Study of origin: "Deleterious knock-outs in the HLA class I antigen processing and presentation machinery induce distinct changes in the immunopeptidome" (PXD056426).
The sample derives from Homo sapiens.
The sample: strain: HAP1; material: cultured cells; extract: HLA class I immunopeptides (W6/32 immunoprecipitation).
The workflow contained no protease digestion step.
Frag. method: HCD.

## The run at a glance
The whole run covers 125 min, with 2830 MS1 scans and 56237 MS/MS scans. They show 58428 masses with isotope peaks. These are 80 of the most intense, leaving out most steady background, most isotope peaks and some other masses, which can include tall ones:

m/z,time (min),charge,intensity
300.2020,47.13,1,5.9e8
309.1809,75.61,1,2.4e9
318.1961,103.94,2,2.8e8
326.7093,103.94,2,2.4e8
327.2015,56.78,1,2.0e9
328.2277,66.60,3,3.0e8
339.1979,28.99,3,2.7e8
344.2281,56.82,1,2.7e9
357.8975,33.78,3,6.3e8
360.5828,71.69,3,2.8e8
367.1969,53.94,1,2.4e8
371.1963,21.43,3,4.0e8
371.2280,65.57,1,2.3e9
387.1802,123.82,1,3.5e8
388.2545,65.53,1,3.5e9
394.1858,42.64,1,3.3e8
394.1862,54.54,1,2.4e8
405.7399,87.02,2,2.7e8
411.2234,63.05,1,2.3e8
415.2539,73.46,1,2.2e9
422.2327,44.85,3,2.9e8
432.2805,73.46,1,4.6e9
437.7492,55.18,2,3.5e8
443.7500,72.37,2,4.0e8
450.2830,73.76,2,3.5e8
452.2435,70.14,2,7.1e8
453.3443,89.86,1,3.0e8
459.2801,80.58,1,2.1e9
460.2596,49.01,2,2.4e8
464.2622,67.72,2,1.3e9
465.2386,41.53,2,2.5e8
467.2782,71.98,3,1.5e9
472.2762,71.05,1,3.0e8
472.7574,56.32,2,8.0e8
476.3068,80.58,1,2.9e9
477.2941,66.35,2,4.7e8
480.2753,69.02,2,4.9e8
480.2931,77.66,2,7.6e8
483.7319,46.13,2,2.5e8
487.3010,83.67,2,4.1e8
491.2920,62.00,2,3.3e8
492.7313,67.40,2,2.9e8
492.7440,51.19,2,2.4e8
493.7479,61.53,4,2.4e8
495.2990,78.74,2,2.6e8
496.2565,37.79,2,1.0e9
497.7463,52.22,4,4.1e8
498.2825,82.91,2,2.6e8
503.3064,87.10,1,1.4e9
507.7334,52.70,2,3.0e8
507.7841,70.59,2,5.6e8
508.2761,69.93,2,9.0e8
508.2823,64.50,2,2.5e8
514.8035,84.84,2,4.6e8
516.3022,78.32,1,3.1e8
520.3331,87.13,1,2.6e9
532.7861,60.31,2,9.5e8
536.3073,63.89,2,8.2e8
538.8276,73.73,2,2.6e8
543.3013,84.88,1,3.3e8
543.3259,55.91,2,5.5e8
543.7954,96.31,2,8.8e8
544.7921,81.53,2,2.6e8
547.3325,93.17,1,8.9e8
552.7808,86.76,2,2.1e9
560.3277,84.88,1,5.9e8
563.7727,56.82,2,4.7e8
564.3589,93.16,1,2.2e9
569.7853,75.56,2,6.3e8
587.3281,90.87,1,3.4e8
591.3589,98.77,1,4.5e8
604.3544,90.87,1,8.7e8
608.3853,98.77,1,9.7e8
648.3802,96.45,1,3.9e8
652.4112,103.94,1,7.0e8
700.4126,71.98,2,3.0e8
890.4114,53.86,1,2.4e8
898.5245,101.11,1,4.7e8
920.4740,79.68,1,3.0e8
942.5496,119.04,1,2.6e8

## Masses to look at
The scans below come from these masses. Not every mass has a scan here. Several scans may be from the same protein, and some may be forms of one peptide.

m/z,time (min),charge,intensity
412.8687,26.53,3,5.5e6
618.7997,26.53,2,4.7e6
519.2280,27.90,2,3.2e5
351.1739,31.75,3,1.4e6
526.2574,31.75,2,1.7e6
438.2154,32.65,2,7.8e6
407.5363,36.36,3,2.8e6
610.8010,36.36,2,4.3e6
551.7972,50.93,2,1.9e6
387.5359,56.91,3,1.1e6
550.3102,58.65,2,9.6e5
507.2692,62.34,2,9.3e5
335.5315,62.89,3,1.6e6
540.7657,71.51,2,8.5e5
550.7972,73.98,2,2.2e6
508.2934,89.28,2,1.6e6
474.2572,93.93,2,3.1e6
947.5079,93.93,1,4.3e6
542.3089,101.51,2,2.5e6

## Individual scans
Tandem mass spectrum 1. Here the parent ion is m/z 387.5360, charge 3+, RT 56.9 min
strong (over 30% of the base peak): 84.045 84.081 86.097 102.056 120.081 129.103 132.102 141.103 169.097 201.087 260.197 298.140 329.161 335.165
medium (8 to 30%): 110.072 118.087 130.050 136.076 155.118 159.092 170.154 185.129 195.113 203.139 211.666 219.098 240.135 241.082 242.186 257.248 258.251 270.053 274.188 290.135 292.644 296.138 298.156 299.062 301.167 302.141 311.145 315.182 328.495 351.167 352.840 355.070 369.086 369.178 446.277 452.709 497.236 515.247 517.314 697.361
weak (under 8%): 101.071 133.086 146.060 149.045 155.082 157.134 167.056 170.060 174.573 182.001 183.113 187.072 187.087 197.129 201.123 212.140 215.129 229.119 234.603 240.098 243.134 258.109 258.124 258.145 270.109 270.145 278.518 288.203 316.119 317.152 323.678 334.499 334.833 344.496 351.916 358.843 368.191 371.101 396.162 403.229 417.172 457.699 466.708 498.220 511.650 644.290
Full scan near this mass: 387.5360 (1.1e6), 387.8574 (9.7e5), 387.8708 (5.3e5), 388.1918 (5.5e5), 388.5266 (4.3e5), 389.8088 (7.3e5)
First choice: KEQEEAWKL (99%)
Protein: E3 ubiquitin-protein ligase TRIM68 (TRIM68, Q6AZZ1)
What each peak is:
  132.102 y1
  260.197 y2
  446.277 y3
  517.314 y4
  258.145 b2
  515.247 b4
  258.124 b4^2
  644.290 b5
  242.186 y2-18
  215.129 y3-17^2
  240.135 b2-18
  368.191 b3-18
  369.178 b3-17
  497.236 b4-18
  498.220 b4-17
  84.045 E-18 immonium
  84.081 K-17 immonium
  86.097 L/I immonium
  101.071 Q immonium
  102.056 E immonium
  159.092 W immonium

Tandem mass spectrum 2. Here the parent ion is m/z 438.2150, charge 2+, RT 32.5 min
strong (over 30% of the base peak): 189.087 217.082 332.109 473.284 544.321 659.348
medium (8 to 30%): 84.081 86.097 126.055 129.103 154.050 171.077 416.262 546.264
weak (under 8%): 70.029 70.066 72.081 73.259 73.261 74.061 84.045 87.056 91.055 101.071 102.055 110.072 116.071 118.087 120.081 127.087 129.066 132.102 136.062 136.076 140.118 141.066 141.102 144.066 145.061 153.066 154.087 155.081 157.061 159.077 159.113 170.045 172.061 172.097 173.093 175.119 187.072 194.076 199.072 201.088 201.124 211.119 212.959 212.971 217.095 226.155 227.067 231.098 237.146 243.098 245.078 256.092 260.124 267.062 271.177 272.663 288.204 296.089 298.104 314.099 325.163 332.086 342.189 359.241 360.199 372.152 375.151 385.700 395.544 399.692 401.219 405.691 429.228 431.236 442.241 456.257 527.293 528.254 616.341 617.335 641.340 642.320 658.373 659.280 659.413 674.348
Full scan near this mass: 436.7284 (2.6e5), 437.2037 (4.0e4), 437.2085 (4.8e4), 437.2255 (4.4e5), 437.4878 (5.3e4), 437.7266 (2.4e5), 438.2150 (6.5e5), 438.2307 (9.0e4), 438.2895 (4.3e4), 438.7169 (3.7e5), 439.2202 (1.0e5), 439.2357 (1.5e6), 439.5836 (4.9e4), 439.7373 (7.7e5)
First choice: SEDAGGARL (99%)
Protein: C-Jun-amino-terminal kinase-interacting protein 2 (MAPK8IP2, Q13387)
What each peak is:
  132.102 y1
  288.204 y2
  359.241 y3
  416.262 y4
  473.284 y5
  237.146 y5^2
  544.321 y6
  272.663 y6^2
  659.348 y7
  217.082 b2
  332.109 b3
  271.177 y2-17
  456.257 y5-17
  527.293 y6-17
  641.340 y7-18
  642.320 y7-17
  199.072 b2-18
  314.099 b3-18
  189.087 a2
  101.071 internal AG-28
  129.066 internal AG
  159.077 internal DA-28
  187.072 internal DA
  227.067 internal ED-18
  245.078 internal ED
  342.189 internal GGAR
  84.045 E-18 immonium
  86.097 L/I immonium
  102.055 E immonium

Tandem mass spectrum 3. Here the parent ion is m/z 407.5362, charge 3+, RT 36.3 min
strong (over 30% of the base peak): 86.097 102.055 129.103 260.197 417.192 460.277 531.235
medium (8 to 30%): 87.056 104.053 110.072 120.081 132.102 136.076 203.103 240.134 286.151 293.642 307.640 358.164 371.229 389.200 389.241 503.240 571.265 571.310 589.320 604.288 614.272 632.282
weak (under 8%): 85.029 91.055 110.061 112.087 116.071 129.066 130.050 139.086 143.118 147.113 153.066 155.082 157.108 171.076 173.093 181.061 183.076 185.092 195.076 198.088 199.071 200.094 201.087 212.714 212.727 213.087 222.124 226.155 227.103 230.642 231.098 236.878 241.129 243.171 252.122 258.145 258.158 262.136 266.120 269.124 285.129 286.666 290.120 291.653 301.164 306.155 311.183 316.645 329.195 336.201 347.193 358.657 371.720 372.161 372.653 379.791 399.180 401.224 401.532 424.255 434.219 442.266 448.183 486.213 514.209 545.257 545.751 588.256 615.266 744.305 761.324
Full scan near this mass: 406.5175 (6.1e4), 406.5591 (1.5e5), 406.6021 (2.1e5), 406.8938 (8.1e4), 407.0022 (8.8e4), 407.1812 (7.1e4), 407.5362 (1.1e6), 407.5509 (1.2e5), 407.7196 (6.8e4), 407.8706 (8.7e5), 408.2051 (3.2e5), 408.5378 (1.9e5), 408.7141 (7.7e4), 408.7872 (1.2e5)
First choice: REMNTEAEKL (99%)
Protein: Protein lin-9 homolog (LIN9, Q5TKA1)
What each peak is:
  132.102 y1
  260.197 y2
  389.241 y3
  460.277 y4
  230.642 y4^2
  589.320 y5
  286.151 b2
  417.192 b3
  531.235 b4
  266.120 b4^2
  632.282 b5
  316.645 b5^2
  761.324 b6
  545.257 b9^2
  243.171 y2-17
  371.229 y3-18
  442.266 y4-18
  571.310 y5-18
  269.124 b2-17
  399.180 b3-18
  200.094 b3-18^2
  514.209 b4-17
  614.272 b5-18
  307.640 b5-18^2
  744.305 b6-17
  372.161 b6-18^2
  372.653 b6-17^2
  258.158 a2
  389.200 a3
  503.240 a4
  604.288 a5
  401.532 parent-18^3
  173.093 internal EA-28
  183.076 internal EA-18
  201.087 internal EA
  203.103 internal TE-28
  213.087 internal TE-18
  231.098 internal TE
  240.134 internal EK-18
  258.145 internal EK
  86.097 L/I immonium
  87.056 N immonium
  102.055 E immonium
  104.053 M immonium
  112.087 R-17 immonium

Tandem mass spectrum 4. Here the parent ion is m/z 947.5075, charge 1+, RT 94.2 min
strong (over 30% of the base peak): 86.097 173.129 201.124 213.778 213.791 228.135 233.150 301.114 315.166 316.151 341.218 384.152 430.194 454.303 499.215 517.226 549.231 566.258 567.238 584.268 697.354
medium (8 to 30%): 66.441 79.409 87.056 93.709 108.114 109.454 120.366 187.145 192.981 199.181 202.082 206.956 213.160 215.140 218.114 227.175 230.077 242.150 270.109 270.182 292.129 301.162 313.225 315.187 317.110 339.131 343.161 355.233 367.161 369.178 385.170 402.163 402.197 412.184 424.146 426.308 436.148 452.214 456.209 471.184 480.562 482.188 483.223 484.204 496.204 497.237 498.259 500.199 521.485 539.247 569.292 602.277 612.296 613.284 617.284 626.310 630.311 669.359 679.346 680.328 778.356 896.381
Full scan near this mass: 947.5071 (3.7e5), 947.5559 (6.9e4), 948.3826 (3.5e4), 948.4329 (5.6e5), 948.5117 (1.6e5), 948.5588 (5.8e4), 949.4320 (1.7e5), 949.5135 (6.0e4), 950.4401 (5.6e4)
First choice: SLNDATITL (98%)
Protein: Nectin-3 (NECTIN3, Q9NQS3)
What each peak is:
  233.150 y2
  201.124 b2
  315.166 b3
  430.194 b4
  602.277 b6
  215.140 y2-18
  412.184 b4-18
  483.223 b5-18
  484.204 b5-17
  584.268 b6-18
  697.354 b7-18
  173.129 a2
  402.197 a4
  301.114 internal NDA
  343.161 internal LND
  402.163 internal NDAT
  86.097 L/I immonium
  87.056 N immonium

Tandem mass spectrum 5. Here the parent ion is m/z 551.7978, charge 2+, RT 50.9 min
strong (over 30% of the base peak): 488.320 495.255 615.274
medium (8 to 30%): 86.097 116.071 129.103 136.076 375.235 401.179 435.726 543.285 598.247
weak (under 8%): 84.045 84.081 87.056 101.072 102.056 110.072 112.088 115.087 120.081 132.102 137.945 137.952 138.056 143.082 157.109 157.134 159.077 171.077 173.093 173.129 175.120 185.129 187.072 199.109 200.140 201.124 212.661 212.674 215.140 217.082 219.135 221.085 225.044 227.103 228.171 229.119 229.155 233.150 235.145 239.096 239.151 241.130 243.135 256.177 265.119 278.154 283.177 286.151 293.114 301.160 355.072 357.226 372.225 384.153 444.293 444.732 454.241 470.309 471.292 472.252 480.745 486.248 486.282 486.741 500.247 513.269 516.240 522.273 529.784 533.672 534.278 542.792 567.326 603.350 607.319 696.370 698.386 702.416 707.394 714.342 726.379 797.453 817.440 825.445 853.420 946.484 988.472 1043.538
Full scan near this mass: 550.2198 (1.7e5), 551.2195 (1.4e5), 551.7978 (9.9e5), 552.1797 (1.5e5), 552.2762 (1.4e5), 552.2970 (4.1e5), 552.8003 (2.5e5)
First choice: REDVDVRTL (99%)
Protein: tRNA pseudouridine synthase Pus10 (PUS10, Q3MIT2)
What each peak is:
  132.102 y1
  233.150 y2
  488.320 y4
  603.350 y5
  702.416 y6
  817.440 y7
  946.484 y8
  286.151 b2
  401.179 b3
  500.247 b4
  615.274 b5
  714.342 b6
  435.726 b7^2
  486.248 b8^2
  215.140 y2-18
  372.225 y3-17
  470.309 y4-18
  471.292 y4-17
  384.153 b3-17
  598.247 b5-17
  853.420 b7-17
  472.252 a4
  542.792 parent-18^2
  543.285 parent-17^2
  256.177 internal VR
  357.226 internal VRT
  84.045 E-18 immonium
  86.097 L/I immonium
  102.056 E immonium
  112.088 R-17 immonium

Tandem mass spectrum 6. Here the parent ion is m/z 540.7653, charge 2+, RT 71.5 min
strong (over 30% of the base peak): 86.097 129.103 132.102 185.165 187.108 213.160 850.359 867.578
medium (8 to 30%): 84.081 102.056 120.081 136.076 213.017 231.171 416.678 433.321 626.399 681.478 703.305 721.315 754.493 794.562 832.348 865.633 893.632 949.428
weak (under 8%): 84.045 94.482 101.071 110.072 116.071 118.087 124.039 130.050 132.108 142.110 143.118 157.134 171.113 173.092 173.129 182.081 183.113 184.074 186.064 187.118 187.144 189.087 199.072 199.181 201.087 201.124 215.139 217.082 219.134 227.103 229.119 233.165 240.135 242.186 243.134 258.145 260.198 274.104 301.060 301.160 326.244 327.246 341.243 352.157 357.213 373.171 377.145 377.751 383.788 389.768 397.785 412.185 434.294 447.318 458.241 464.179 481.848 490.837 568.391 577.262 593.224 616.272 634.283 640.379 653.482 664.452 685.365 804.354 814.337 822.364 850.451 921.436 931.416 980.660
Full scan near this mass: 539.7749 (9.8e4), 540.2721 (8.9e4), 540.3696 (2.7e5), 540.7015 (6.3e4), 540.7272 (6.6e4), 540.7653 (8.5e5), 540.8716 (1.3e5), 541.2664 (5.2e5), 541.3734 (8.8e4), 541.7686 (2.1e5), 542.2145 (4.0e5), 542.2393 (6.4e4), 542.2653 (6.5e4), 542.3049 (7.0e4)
First choice: KEDGFGSEVI (99%)
Protein: Zinc finger protein 711 (ZNF711, Q9Y462)
What each peak is:
  132.102 y1
  231.171 y2
  258.145 b2
  373.171 b3
  577.262 b5
  634.283 b6
  721.315 b7
  850.359 b8
  949.428 b9
  240.135 b2-18
  412.185 b4-18
  616.272 b6-18
  703.305 b7-18
  352.157 b7-18^2
  832.348 b8-18
  416.678 b8-18^2
  931.416 b9-18
  822.364 a8
  921.436 a9
  274.104 internal GSE
  377.145 internal DGFG
  84.045 E-18 immonium
  84.081 K-17 immonium
  86.097 L/I immonium
  102.056 E immonium
  120.081 F immonium
Likely interfering peptide: VLLKARLVPA, 2+, precursor 540.37. Ions: y2 187.108, b2 213.160, b3 326.244, y6 626.399, b6 681.478, y7 754.493, b7 794.562, y8 867.578, b8 893.632, y9 980.660

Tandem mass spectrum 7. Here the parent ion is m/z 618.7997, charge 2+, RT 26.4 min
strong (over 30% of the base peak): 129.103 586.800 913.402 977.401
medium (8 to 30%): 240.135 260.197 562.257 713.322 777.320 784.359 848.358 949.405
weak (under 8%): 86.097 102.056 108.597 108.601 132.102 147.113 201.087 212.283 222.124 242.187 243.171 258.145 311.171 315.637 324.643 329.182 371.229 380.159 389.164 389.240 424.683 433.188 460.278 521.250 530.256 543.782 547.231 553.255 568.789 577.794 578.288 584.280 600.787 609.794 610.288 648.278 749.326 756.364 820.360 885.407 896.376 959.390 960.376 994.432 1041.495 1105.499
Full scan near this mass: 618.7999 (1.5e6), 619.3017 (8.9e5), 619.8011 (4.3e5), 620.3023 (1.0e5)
Compared with scan 3, the neutral mass is about 16.00 Da heavier. The peaks in common include that scan's y1, y2, y3 and y4. Moved by the same mass, divided by the ion's charge: that scan's b3 to 433.188, b4 to 547.231, b5 to 648.278, b5^2 to 324.643, b6 to 777.320.
First choice: REM[Oxidation]NTEAEKL (99%)
Protein: Protein lin-9 homolog (LIN9, Q5TKA1)
What each peak is:
  132.102 y1
  260.197 y2
  389.240 y3
  460.278 y4
  433.188 b3
  547.231 b4
  648.278 b5
  324.643 b5^2
  777.320 b6
  389.164 b6^2
  848.358 b7
  424.683 b7^2
  977.401 b8
  1105.499 b9
  553.255 b9^2
  242.187 y2-18
  243.171 y2-17
  371.229 y3-18
  584.280 b5-64
  315.637 b5-18^2
  713.322 b6-64
  380.159 b6-18^2
  784.359 b7-64
  913.402 b8-64
  959.390 b8-18
  960.376 b8-17
  1041.495 b9-64
  749.326 a6
  820.360 a7
  949.405 a8
  586.800 parent-64^2
  609.794 parent-18^2
  610.288 parent-17^2
  311.171 internal AEK-18
  329.182 internal AEK
  86.097 L/I immonium
  102.056 E immonium

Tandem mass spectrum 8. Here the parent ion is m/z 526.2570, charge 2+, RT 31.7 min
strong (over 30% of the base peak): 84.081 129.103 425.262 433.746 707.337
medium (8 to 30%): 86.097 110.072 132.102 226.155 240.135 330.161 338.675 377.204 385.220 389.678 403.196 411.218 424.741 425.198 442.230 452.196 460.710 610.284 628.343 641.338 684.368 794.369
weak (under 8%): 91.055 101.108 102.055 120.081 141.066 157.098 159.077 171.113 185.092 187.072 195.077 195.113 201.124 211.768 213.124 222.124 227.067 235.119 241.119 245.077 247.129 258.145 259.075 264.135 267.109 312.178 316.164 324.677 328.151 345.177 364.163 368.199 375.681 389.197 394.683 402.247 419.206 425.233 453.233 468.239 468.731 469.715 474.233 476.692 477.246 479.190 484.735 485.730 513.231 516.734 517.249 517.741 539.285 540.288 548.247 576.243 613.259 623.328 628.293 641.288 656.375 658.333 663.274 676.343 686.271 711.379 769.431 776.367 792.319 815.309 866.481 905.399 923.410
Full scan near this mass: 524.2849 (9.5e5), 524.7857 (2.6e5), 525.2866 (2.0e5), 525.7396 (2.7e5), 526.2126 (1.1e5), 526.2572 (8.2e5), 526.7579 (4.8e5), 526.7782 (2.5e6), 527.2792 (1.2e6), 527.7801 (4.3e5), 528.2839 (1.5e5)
First choice: KESPPHEDL (99%)
Protein: Cytosolic carboxypeptidase 1 (AGTPBP1, Q9UPW5)
What each peak is:
  132.102 y1
  247.129 y2
  513.231 y4
  610.284 y5
  707.337 y6
  794.369 y7
  923.410 y8
  258.145 b2
  345.177 b3
  442.230 b4
  539.285 b5
  676.343 b6
  338.675 b6^2
  403.196 b7^2
  460.710 b8^2
  905.399 y8-18
  240.135 b2-18
  241.119 b2-17
  328.151 b3-17
  658.333 b6-18
  330.161 b6-17^2
  394.683 b7-17^2
  452.196 b8-17^2
  101.108 a1
  517.249 parent-18^2
  517.741 parent-17^2
  364.163 internal PHE
  419.206 internal SPPH
  479.190 internal PHED
  576.243 internal PPHED
  84.081 K-17 immonium
  86.097 L/I immonium
  102.055 E immonium
  110.072 H immonium

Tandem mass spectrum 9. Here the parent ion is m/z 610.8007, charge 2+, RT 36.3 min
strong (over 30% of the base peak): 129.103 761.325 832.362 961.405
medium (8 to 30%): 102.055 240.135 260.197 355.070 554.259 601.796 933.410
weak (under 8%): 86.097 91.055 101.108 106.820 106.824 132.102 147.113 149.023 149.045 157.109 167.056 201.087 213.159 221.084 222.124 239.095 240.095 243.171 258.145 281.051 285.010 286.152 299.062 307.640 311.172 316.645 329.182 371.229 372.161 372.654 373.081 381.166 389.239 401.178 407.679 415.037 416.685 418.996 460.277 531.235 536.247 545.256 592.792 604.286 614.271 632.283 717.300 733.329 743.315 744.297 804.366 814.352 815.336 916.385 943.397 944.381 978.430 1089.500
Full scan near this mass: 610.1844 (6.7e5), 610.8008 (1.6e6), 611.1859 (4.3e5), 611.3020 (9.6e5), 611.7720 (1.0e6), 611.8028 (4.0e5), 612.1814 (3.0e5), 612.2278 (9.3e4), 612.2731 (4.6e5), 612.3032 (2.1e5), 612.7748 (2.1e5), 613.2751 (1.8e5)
The same neutral mass as scan 3, in a different charge state and at about the same time. The peaks in common include that scan's b5, b5^2, b6, b9^2, y1, y2, y3 and y4.
First choice: REMNTEAEKL (99%)
Protein: Protein lin-9 homolog (LIN9, Q5TKA1)
What each peak is:
  132.102 y1
  260.197 y2
  389.239 y3
  460.277 y4
  286.152 b2
  531.235 b4
  632.283 b5
  316.645 b5^2
  761.325 b6
  381.166 b6^2
  832.362 b7
  416.685 b7^2
  961.405 b8
  1089.500 b9
  545.256 b9^2
  243.171 y2-17
  371.229 y3-18
  614.271 b5-18
  307.640 b5-18^2
  743.315 b6-18
  744.297 b6-17
  372.161 b6-18^2
  372.654 b6-17^2
  814.352 b7-18
  815.336 b7-17
  407.679 b7-18^2
  943.397 b8-18
  944.381 b8-17
  536.247 b9-18^2
  604.286 a5
  733.329 a6
  804.366 a7
  933.410 a8
  601.796 parent-18^2
  201.087 internal EA
  240.135 internal EK-18
  258.145 internal EK
  311.172 internal AEK-18
  329.182 internal AEK
  86.097 L/I immonium
  101.108 K immonium
  102.055 E immonium

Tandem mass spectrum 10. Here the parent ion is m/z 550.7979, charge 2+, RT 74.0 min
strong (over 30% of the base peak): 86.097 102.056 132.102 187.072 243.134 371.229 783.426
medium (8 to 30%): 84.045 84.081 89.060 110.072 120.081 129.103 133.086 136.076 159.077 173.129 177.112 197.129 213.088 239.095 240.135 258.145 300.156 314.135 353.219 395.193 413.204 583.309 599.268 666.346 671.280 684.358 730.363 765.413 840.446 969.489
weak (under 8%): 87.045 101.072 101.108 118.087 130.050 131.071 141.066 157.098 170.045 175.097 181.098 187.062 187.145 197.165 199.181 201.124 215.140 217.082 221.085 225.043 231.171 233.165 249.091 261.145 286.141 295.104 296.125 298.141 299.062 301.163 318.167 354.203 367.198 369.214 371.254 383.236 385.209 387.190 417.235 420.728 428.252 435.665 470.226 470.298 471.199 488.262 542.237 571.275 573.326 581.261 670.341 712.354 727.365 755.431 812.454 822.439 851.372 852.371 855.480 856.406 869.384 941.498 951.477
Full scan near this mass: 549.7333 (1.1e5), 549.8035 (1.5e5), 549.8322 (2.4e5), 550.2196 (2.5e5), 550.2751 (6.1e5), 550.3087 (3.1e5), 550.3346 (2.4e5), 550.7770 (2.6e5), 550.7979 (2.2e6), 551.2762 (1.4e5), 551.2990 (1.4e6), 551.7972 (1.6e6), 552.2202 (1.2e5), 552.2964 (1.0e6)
First choice: KELPDTVGEL (99%)
Protein: E3 ubiquitin-protein ligase LRSAM1 (LRSAM1, Q6UWE0)
What each peak is:
  132.102 y1
  261.145 y2
  318.167 y3
  417.235 y4
  730.363 y7
  258.145 b2
  371.229 b3
  583.309 b5
  684.358 b6
  783.426 b7
  840.446 b8
  420.728 b8^2
  969.489 b9
  243.134 y2-18
  300.156 y3-18
  712.354 y7-18
  240.135 b2-18
  353.219 b3-18
  354.203 b3-17
  666.346 b6-18
  765.413 b7-18
  822.439 b8-18
  951.477 b9-18
  101.108 a1
  755.431 a7
  812.454 a8
  941.498 a9
  129.103 internal VG-28
  157.098 internal VG
  159.077 internal GE-28
  173.129 internal TV-28
  187.072 internal GE
  201.124 internal TV
  213.088 internal PD
  217.082 internal DT
  286.141 internal VGE
  296.125 internal PDT-18
  314.135 internal PDT
  387.190 internal TVGE
  413.204 internal PDTV
  470.226 internal PDTVG
  599.268 internal PDTVGE
  84.045 E-18 immonium
  84.081 K-17 immonium
  86.097 L/I immonium
  102.056 E immonium

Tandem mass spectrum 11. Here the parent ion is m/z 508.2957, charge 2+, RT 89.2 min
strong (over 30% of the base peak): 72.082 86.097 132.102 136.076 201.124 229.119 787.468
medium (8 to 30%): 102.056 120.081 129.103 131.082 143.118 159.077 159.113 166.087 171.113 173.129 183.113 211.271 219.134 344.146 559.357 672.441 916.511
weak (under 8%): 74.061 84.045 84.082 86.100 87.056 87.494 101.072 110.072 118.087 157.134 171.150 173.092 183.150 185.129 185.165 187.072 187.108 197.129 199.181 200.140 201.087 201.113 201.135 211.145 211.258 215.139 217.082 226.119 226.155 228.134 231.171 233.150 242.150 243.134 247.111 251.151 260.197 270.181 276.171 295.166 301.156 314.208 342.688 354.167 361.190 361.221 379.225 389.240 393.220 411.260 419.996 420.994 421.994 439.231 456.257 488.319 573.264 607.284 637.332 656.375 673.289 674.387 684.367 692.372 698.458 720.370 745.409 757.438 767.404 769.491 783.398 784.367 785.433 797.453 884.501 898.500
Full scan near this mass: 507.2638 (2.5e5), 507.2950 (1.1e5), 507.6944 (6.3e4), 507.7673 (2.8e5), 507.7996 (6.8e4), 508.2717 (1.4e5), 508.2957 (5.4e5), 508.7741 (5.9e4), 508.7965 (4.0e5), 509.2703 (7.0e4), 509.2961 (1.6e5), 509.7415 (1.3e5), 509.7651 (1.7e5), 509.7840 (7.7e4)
First choice: VEDLARISL (99%)
Protein: ATP-dependent RNA helicase DDX18 (DDX18, Q9NVP1)
What each peak is:
  132.102 y1
  219.134 y2
  488.319 y4
  559.357 y5
  672.441 y6
  787.468 y7
  916.511 y8
  229.119 b2
  344.146 b3
  684.367 b6
  342.688 b6^2
  797.453 b7
  314.208 y3-18
  898.500 y8-18
  201.124 a2
  656.375 a6
  157.134 internal LA-28
  185.129 internal LA
  456.257 internal DLAR
  72.082 V immonium
  84.045 E-18 immonium
  86.097 L/I immonium
  102.056 E immonium

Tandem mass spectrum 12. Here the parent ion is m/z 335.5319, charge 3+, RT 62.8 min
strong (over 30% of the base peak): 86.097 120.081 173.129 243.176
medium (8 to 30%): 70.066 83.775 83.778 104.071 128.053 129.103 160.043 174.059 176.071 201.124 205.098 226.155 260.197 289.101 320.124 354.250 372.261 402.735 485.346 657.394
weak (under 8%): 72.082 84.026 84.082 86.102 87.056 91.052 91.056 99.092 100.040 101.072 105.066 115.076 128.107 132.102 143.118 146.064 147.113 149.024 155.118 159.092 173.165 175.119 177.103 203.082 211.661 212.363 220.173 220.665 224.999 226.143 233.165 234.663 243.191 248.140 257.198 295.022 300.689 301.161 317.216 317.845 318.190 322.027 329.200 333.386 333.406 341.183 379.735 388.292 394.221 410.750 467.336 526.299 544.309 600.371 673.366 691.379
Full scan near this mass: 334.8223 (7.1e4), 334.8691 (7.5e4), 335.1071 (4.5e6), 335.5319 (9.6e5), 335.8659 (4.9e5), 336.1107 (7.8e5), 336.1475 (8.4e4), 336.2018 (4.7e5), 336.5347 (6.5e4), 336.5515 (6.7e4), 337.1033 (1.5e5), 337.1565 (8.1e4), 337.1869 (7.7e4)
First choice: SIFGDPKKL (50%); or SIFGDPKKI (50%)
Protein: Melanoma-associated antigen 6 (MAGEA6, P43360) (or a close relative)
What each peak is (first sequence):
  132.102 y1
  260.197 y2
  388.292 y3
  485.346 y4
  243.176 y4^2
  600.371 y5
  300.689 y5^2
  657.394 y6
  329.200 y6^2
  402.735 y7^2
  201.124 b2
  467.336 y4-18
  234.663 y4-17^2
  394.221 y7-17^2
  173.129 a2
  177.103 internal FG-28
  205.098 internal FG
  226.155 internal PK
  257.198 internal KK
  320.124 internal FGD
  341.183 internal DPK
  354.250 internal PKK
  70.066 P immonium
  84.082 K-17 immonium
  86.097 L/I immonium
  120.081 F immonium

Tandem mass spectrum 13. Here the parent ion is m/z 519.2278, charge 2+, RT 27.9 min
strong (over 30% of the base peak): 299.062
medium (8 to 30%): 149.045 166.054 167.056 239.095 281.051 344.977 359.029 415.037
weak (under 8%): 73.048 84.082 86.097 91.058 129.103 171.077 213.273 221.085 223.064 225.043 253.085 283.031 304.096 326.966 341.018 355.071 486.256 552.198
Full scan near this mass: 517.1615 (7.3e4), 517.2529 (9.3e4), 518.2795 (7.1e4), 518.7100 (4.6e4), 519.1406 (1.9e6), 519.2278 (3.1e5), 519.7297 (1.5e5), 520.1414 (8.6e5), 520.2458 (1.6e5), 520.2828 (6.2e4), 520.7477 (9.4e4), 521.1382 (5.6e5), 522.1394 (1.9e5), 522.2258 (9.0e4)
First choice: KELDPDSSM[Oxidation] (90%)
Protein: Bargin (BARGIN, Q6ZT62) (or a close relative)
What each peak is:
  166.054 y1
  253.085 y2
  552.198 y5
  486.256 b4
  84.082 K-17 immonium
  86.097 L/I immonium

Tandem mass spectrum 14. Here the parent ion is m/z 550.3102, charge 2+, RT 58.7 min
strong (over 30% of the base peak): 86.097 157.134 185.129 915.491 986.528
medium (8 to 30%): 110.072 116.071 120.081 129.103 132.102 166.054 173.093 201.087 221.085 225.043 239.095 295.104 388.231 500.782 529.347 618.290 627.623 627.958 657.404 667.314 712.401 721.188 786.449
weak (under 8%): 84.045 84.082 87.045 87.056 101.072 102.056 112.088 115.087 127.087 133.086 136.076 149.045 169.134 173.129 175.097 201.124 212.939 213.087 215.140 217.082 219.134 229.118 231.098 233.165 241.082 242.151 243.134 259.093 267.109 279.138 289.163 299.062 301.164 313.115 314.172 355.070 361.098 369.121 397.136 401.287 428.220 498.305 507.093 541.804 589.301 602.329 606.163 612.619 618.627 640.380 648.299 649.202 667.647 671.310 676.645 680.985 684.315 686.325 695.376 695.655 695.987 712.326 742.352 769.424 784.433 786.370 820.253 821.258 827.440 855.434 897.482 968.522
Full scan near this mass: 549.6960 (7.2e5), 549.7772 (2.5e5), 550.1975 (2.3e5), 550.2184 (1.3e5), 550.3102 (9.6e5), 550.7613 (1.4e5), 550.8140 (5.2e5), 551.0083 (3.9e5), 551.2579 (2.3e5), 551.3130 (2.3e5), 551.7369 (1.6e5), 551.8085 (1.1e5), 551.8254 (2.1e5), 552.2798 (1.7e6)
First choice: IAEEQQRIL (99%)
Protein: Dihydropyrimidinase-related protein 2 (DPYSL2, Q16555)
What each peak is:
  132.102 y1
  401.287 y3
  529.347 y4
  657.404 y5
  786.449 y6
  915.491 y7
  986.528 y8
  185.129 b2
  314.172 b3
  855.434 b7
  428.220 b7^2
  968.522 b8
  640.380 y5-17
  769.424 y6-17
  897.482 y7-18
  157.134 a2
  827.440 a7
  173.093 internal AE-28
  201.087 internal AE
  231.098 internal EE-28
  241.082 internal EE-18
  259.093 internal EE
  84.045 E-18 immonium
  86.097 L/I immonium
  101.072 Q immonium
  102.056 E immonium
  112.088 R-17 immonium

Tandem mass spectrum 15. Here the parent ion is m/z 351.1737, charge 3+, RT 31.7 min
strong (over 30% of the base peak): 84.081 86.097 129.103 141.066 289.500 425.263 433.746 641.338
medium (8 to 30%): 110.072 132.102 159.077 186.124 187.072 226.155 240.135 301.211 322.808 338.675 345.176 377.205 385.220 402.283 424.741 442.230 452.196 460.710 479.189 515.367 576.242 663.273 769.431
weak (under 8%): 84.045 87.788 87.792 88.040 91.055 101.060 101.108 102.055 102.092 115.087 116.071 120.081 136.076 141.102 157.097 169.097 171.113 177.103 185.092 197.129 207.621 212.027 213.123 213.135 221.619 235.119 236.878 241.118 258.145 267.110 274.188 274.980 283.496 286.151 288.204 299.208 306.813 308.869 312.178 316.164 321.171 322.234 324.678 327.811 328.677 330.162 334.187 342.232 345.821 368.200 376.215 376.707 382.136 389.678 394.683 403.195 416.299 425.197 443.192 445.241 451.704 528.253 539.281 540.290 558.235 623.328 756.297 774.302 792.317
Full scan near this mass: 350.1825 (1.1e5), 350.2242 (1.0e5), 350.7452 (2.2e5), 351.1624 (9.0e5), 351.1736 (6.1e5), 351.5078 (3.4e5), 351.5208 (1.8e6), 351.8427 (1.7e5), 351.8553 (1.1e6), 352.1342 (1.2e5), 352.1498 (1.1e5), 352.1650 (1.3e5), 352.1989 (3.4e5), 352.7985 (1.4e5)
Same neutral mass as scan 8, in a different charge state and at about the same time. Shared peaks include that scan's b2, b3, b4, b5, b6^2, b7^2, b8^2 and y1.
First choice: KESPPHEDL (99%)
Protein: Cytosolic carboxypeptidase 1 (AGTPBP1, Q9UPW5)
What each peak is:
  132.102 y1
  258.145 b2
  345.176 b3
  442.230 b4
  221.619 b4^2
  539.281 b5
  338.675 b6^2
  403.195 b7^2
  460.710 b8^2
  240.135 b2-18
  241.118 b2-17
  330.162 b6-17^2
  394.683 b7-17^2
  451.704 b8-18^2
  452.196 b8-17^2
  101.108 a1
  382.136 internal HED
  479.189 internal PHED
  576.242 internal PPHED
  84.045 E-18 immonium
  84.081 K-17 immonium
  86.097 L/I immonium
  88.040 D immonium
  102.055 E immonium
  110.072 H immonium

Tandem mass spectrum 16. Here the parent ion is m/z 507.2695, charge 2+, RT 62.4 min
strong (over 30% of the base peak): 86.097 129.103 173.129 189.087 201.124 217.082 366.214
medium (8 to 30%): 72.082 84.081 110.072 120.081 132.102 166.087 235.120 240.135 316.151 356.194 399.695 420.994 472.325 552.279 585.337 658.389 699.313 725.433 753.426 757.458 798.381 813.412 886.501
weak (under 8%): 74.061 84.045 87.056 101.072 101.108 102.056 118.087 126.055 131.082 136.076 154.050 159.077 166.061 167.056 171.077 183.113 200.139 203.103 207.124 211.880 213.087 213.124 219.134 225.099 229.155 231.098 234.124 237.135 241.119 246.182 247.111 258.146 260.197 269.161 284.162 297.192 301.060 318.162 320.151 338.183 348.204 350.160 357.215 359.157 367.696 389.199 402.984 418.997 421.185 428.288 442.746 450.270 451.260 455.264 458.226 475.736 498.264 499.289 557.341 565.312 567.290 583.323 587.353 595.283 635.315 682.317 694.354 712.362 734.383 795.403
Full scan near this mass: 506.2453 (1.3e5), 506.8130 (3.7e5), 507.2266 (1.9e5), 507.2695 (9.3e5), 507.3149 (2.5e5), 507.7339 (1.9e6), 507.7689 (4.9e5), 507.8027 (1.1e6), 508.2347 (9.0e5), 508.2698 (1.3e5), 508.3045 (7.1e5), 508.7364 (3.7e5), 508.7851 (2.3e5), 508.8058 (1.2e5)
First choice: SLTEQVHSL (99%)
Protein: Centrosomal protein of 97 kDa (CEP97, Q8IW35)
What each peak is:
  132.102 y1
  219.134 y2
  356.194 y3
  455.264 y4
  583.323 y5
  712.362 y6
  813.412 y7
  201.124 b2
  795.403 b7
  338.183 y3-18
  565.312 y5-18
  694.354 y6-18
  183.113 b2-18
  284.162 b3-18
  389.199 b7-18^2
  173.129 a2
  498.264 parent-18^2
  359.157 internal TEQ
  458.226 internal TEQV
  72.082 V immonium
  74.061 T immonium
  84.045 E-18 immonium
  86.097 L/I immonium
  101.072 Q immonium
  102.056 E immonium
  110.072 H immonium
Likely interfering peptide: SEVM[Oxidation]GEPHL, 2+, precursor 507.73. Ions: b2 217.082, y2 269.161, b3 316.151, y3 366.214, y5 552.279, y6 699.313, y7 798.381

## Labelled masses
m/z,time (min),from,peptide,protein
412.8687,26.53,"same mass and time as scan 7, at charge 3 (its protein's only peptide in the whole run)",REM[Oxidation]NTEAEKL,LIN9 (rests on one peptide)
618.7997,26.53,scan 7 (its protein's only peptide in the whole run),REM[Oxidation]NTEAEKL,LIN9 (rests on one peptide)
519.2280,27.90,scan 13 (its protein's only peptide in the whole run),KELDPDSSM[Oxidation],BARGIN (or a close relative) (rests on one peptide)
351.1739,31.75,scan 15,KESPPHEDL,AGTPBP1
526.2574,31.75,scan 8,KESPPHEDL,AGTPBP1
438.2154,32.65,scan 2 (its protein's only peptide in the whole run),SEDAGGARL,MAPK8IP2 (rests on one peptide)
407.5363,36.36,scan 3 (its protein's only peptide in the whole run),REMNTEAEKL,LIN9 (rests on one peptide)
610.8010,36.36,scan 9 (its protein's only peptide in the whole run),REMNTEAEKL,LIN9 (rests on one peptide)
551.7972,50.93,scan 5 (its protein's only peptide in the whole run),REDVDVRTL,PUS10 (rests on one peptide)
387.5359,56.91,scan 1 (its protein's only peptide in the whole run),KEQEEAWKL,TRIM68 (rests on one peptide)
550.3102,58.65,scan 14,IAEEQQRIL,DPYSL2
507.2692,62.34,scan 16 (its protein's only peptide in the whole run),SLTEQVHSL,CEP97 (rests on one peptide)
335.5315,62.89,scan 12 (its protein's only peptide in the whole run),SIFGDPKKL (I or L uncertain),MAGEA6 (or a close relative) (rests on one peptide)
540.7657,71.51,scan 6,KEDGFGSEVI,ZNF711
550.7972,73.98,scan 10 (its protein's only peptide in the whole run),KELPDTVGEL,LRSAM1 (rests on one peptide)
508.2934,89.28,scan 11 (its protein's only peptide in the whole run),VEDLARISL,DDX18 (rests on one peptide)
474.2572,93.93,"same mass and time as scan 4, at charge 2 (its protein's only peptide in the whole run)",SLNDATITL,NECTIN3 (rests on one peptide)
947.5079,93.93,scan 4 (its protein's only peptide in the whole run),SLNDATITL,NECTIN3 (rests on one peptide)
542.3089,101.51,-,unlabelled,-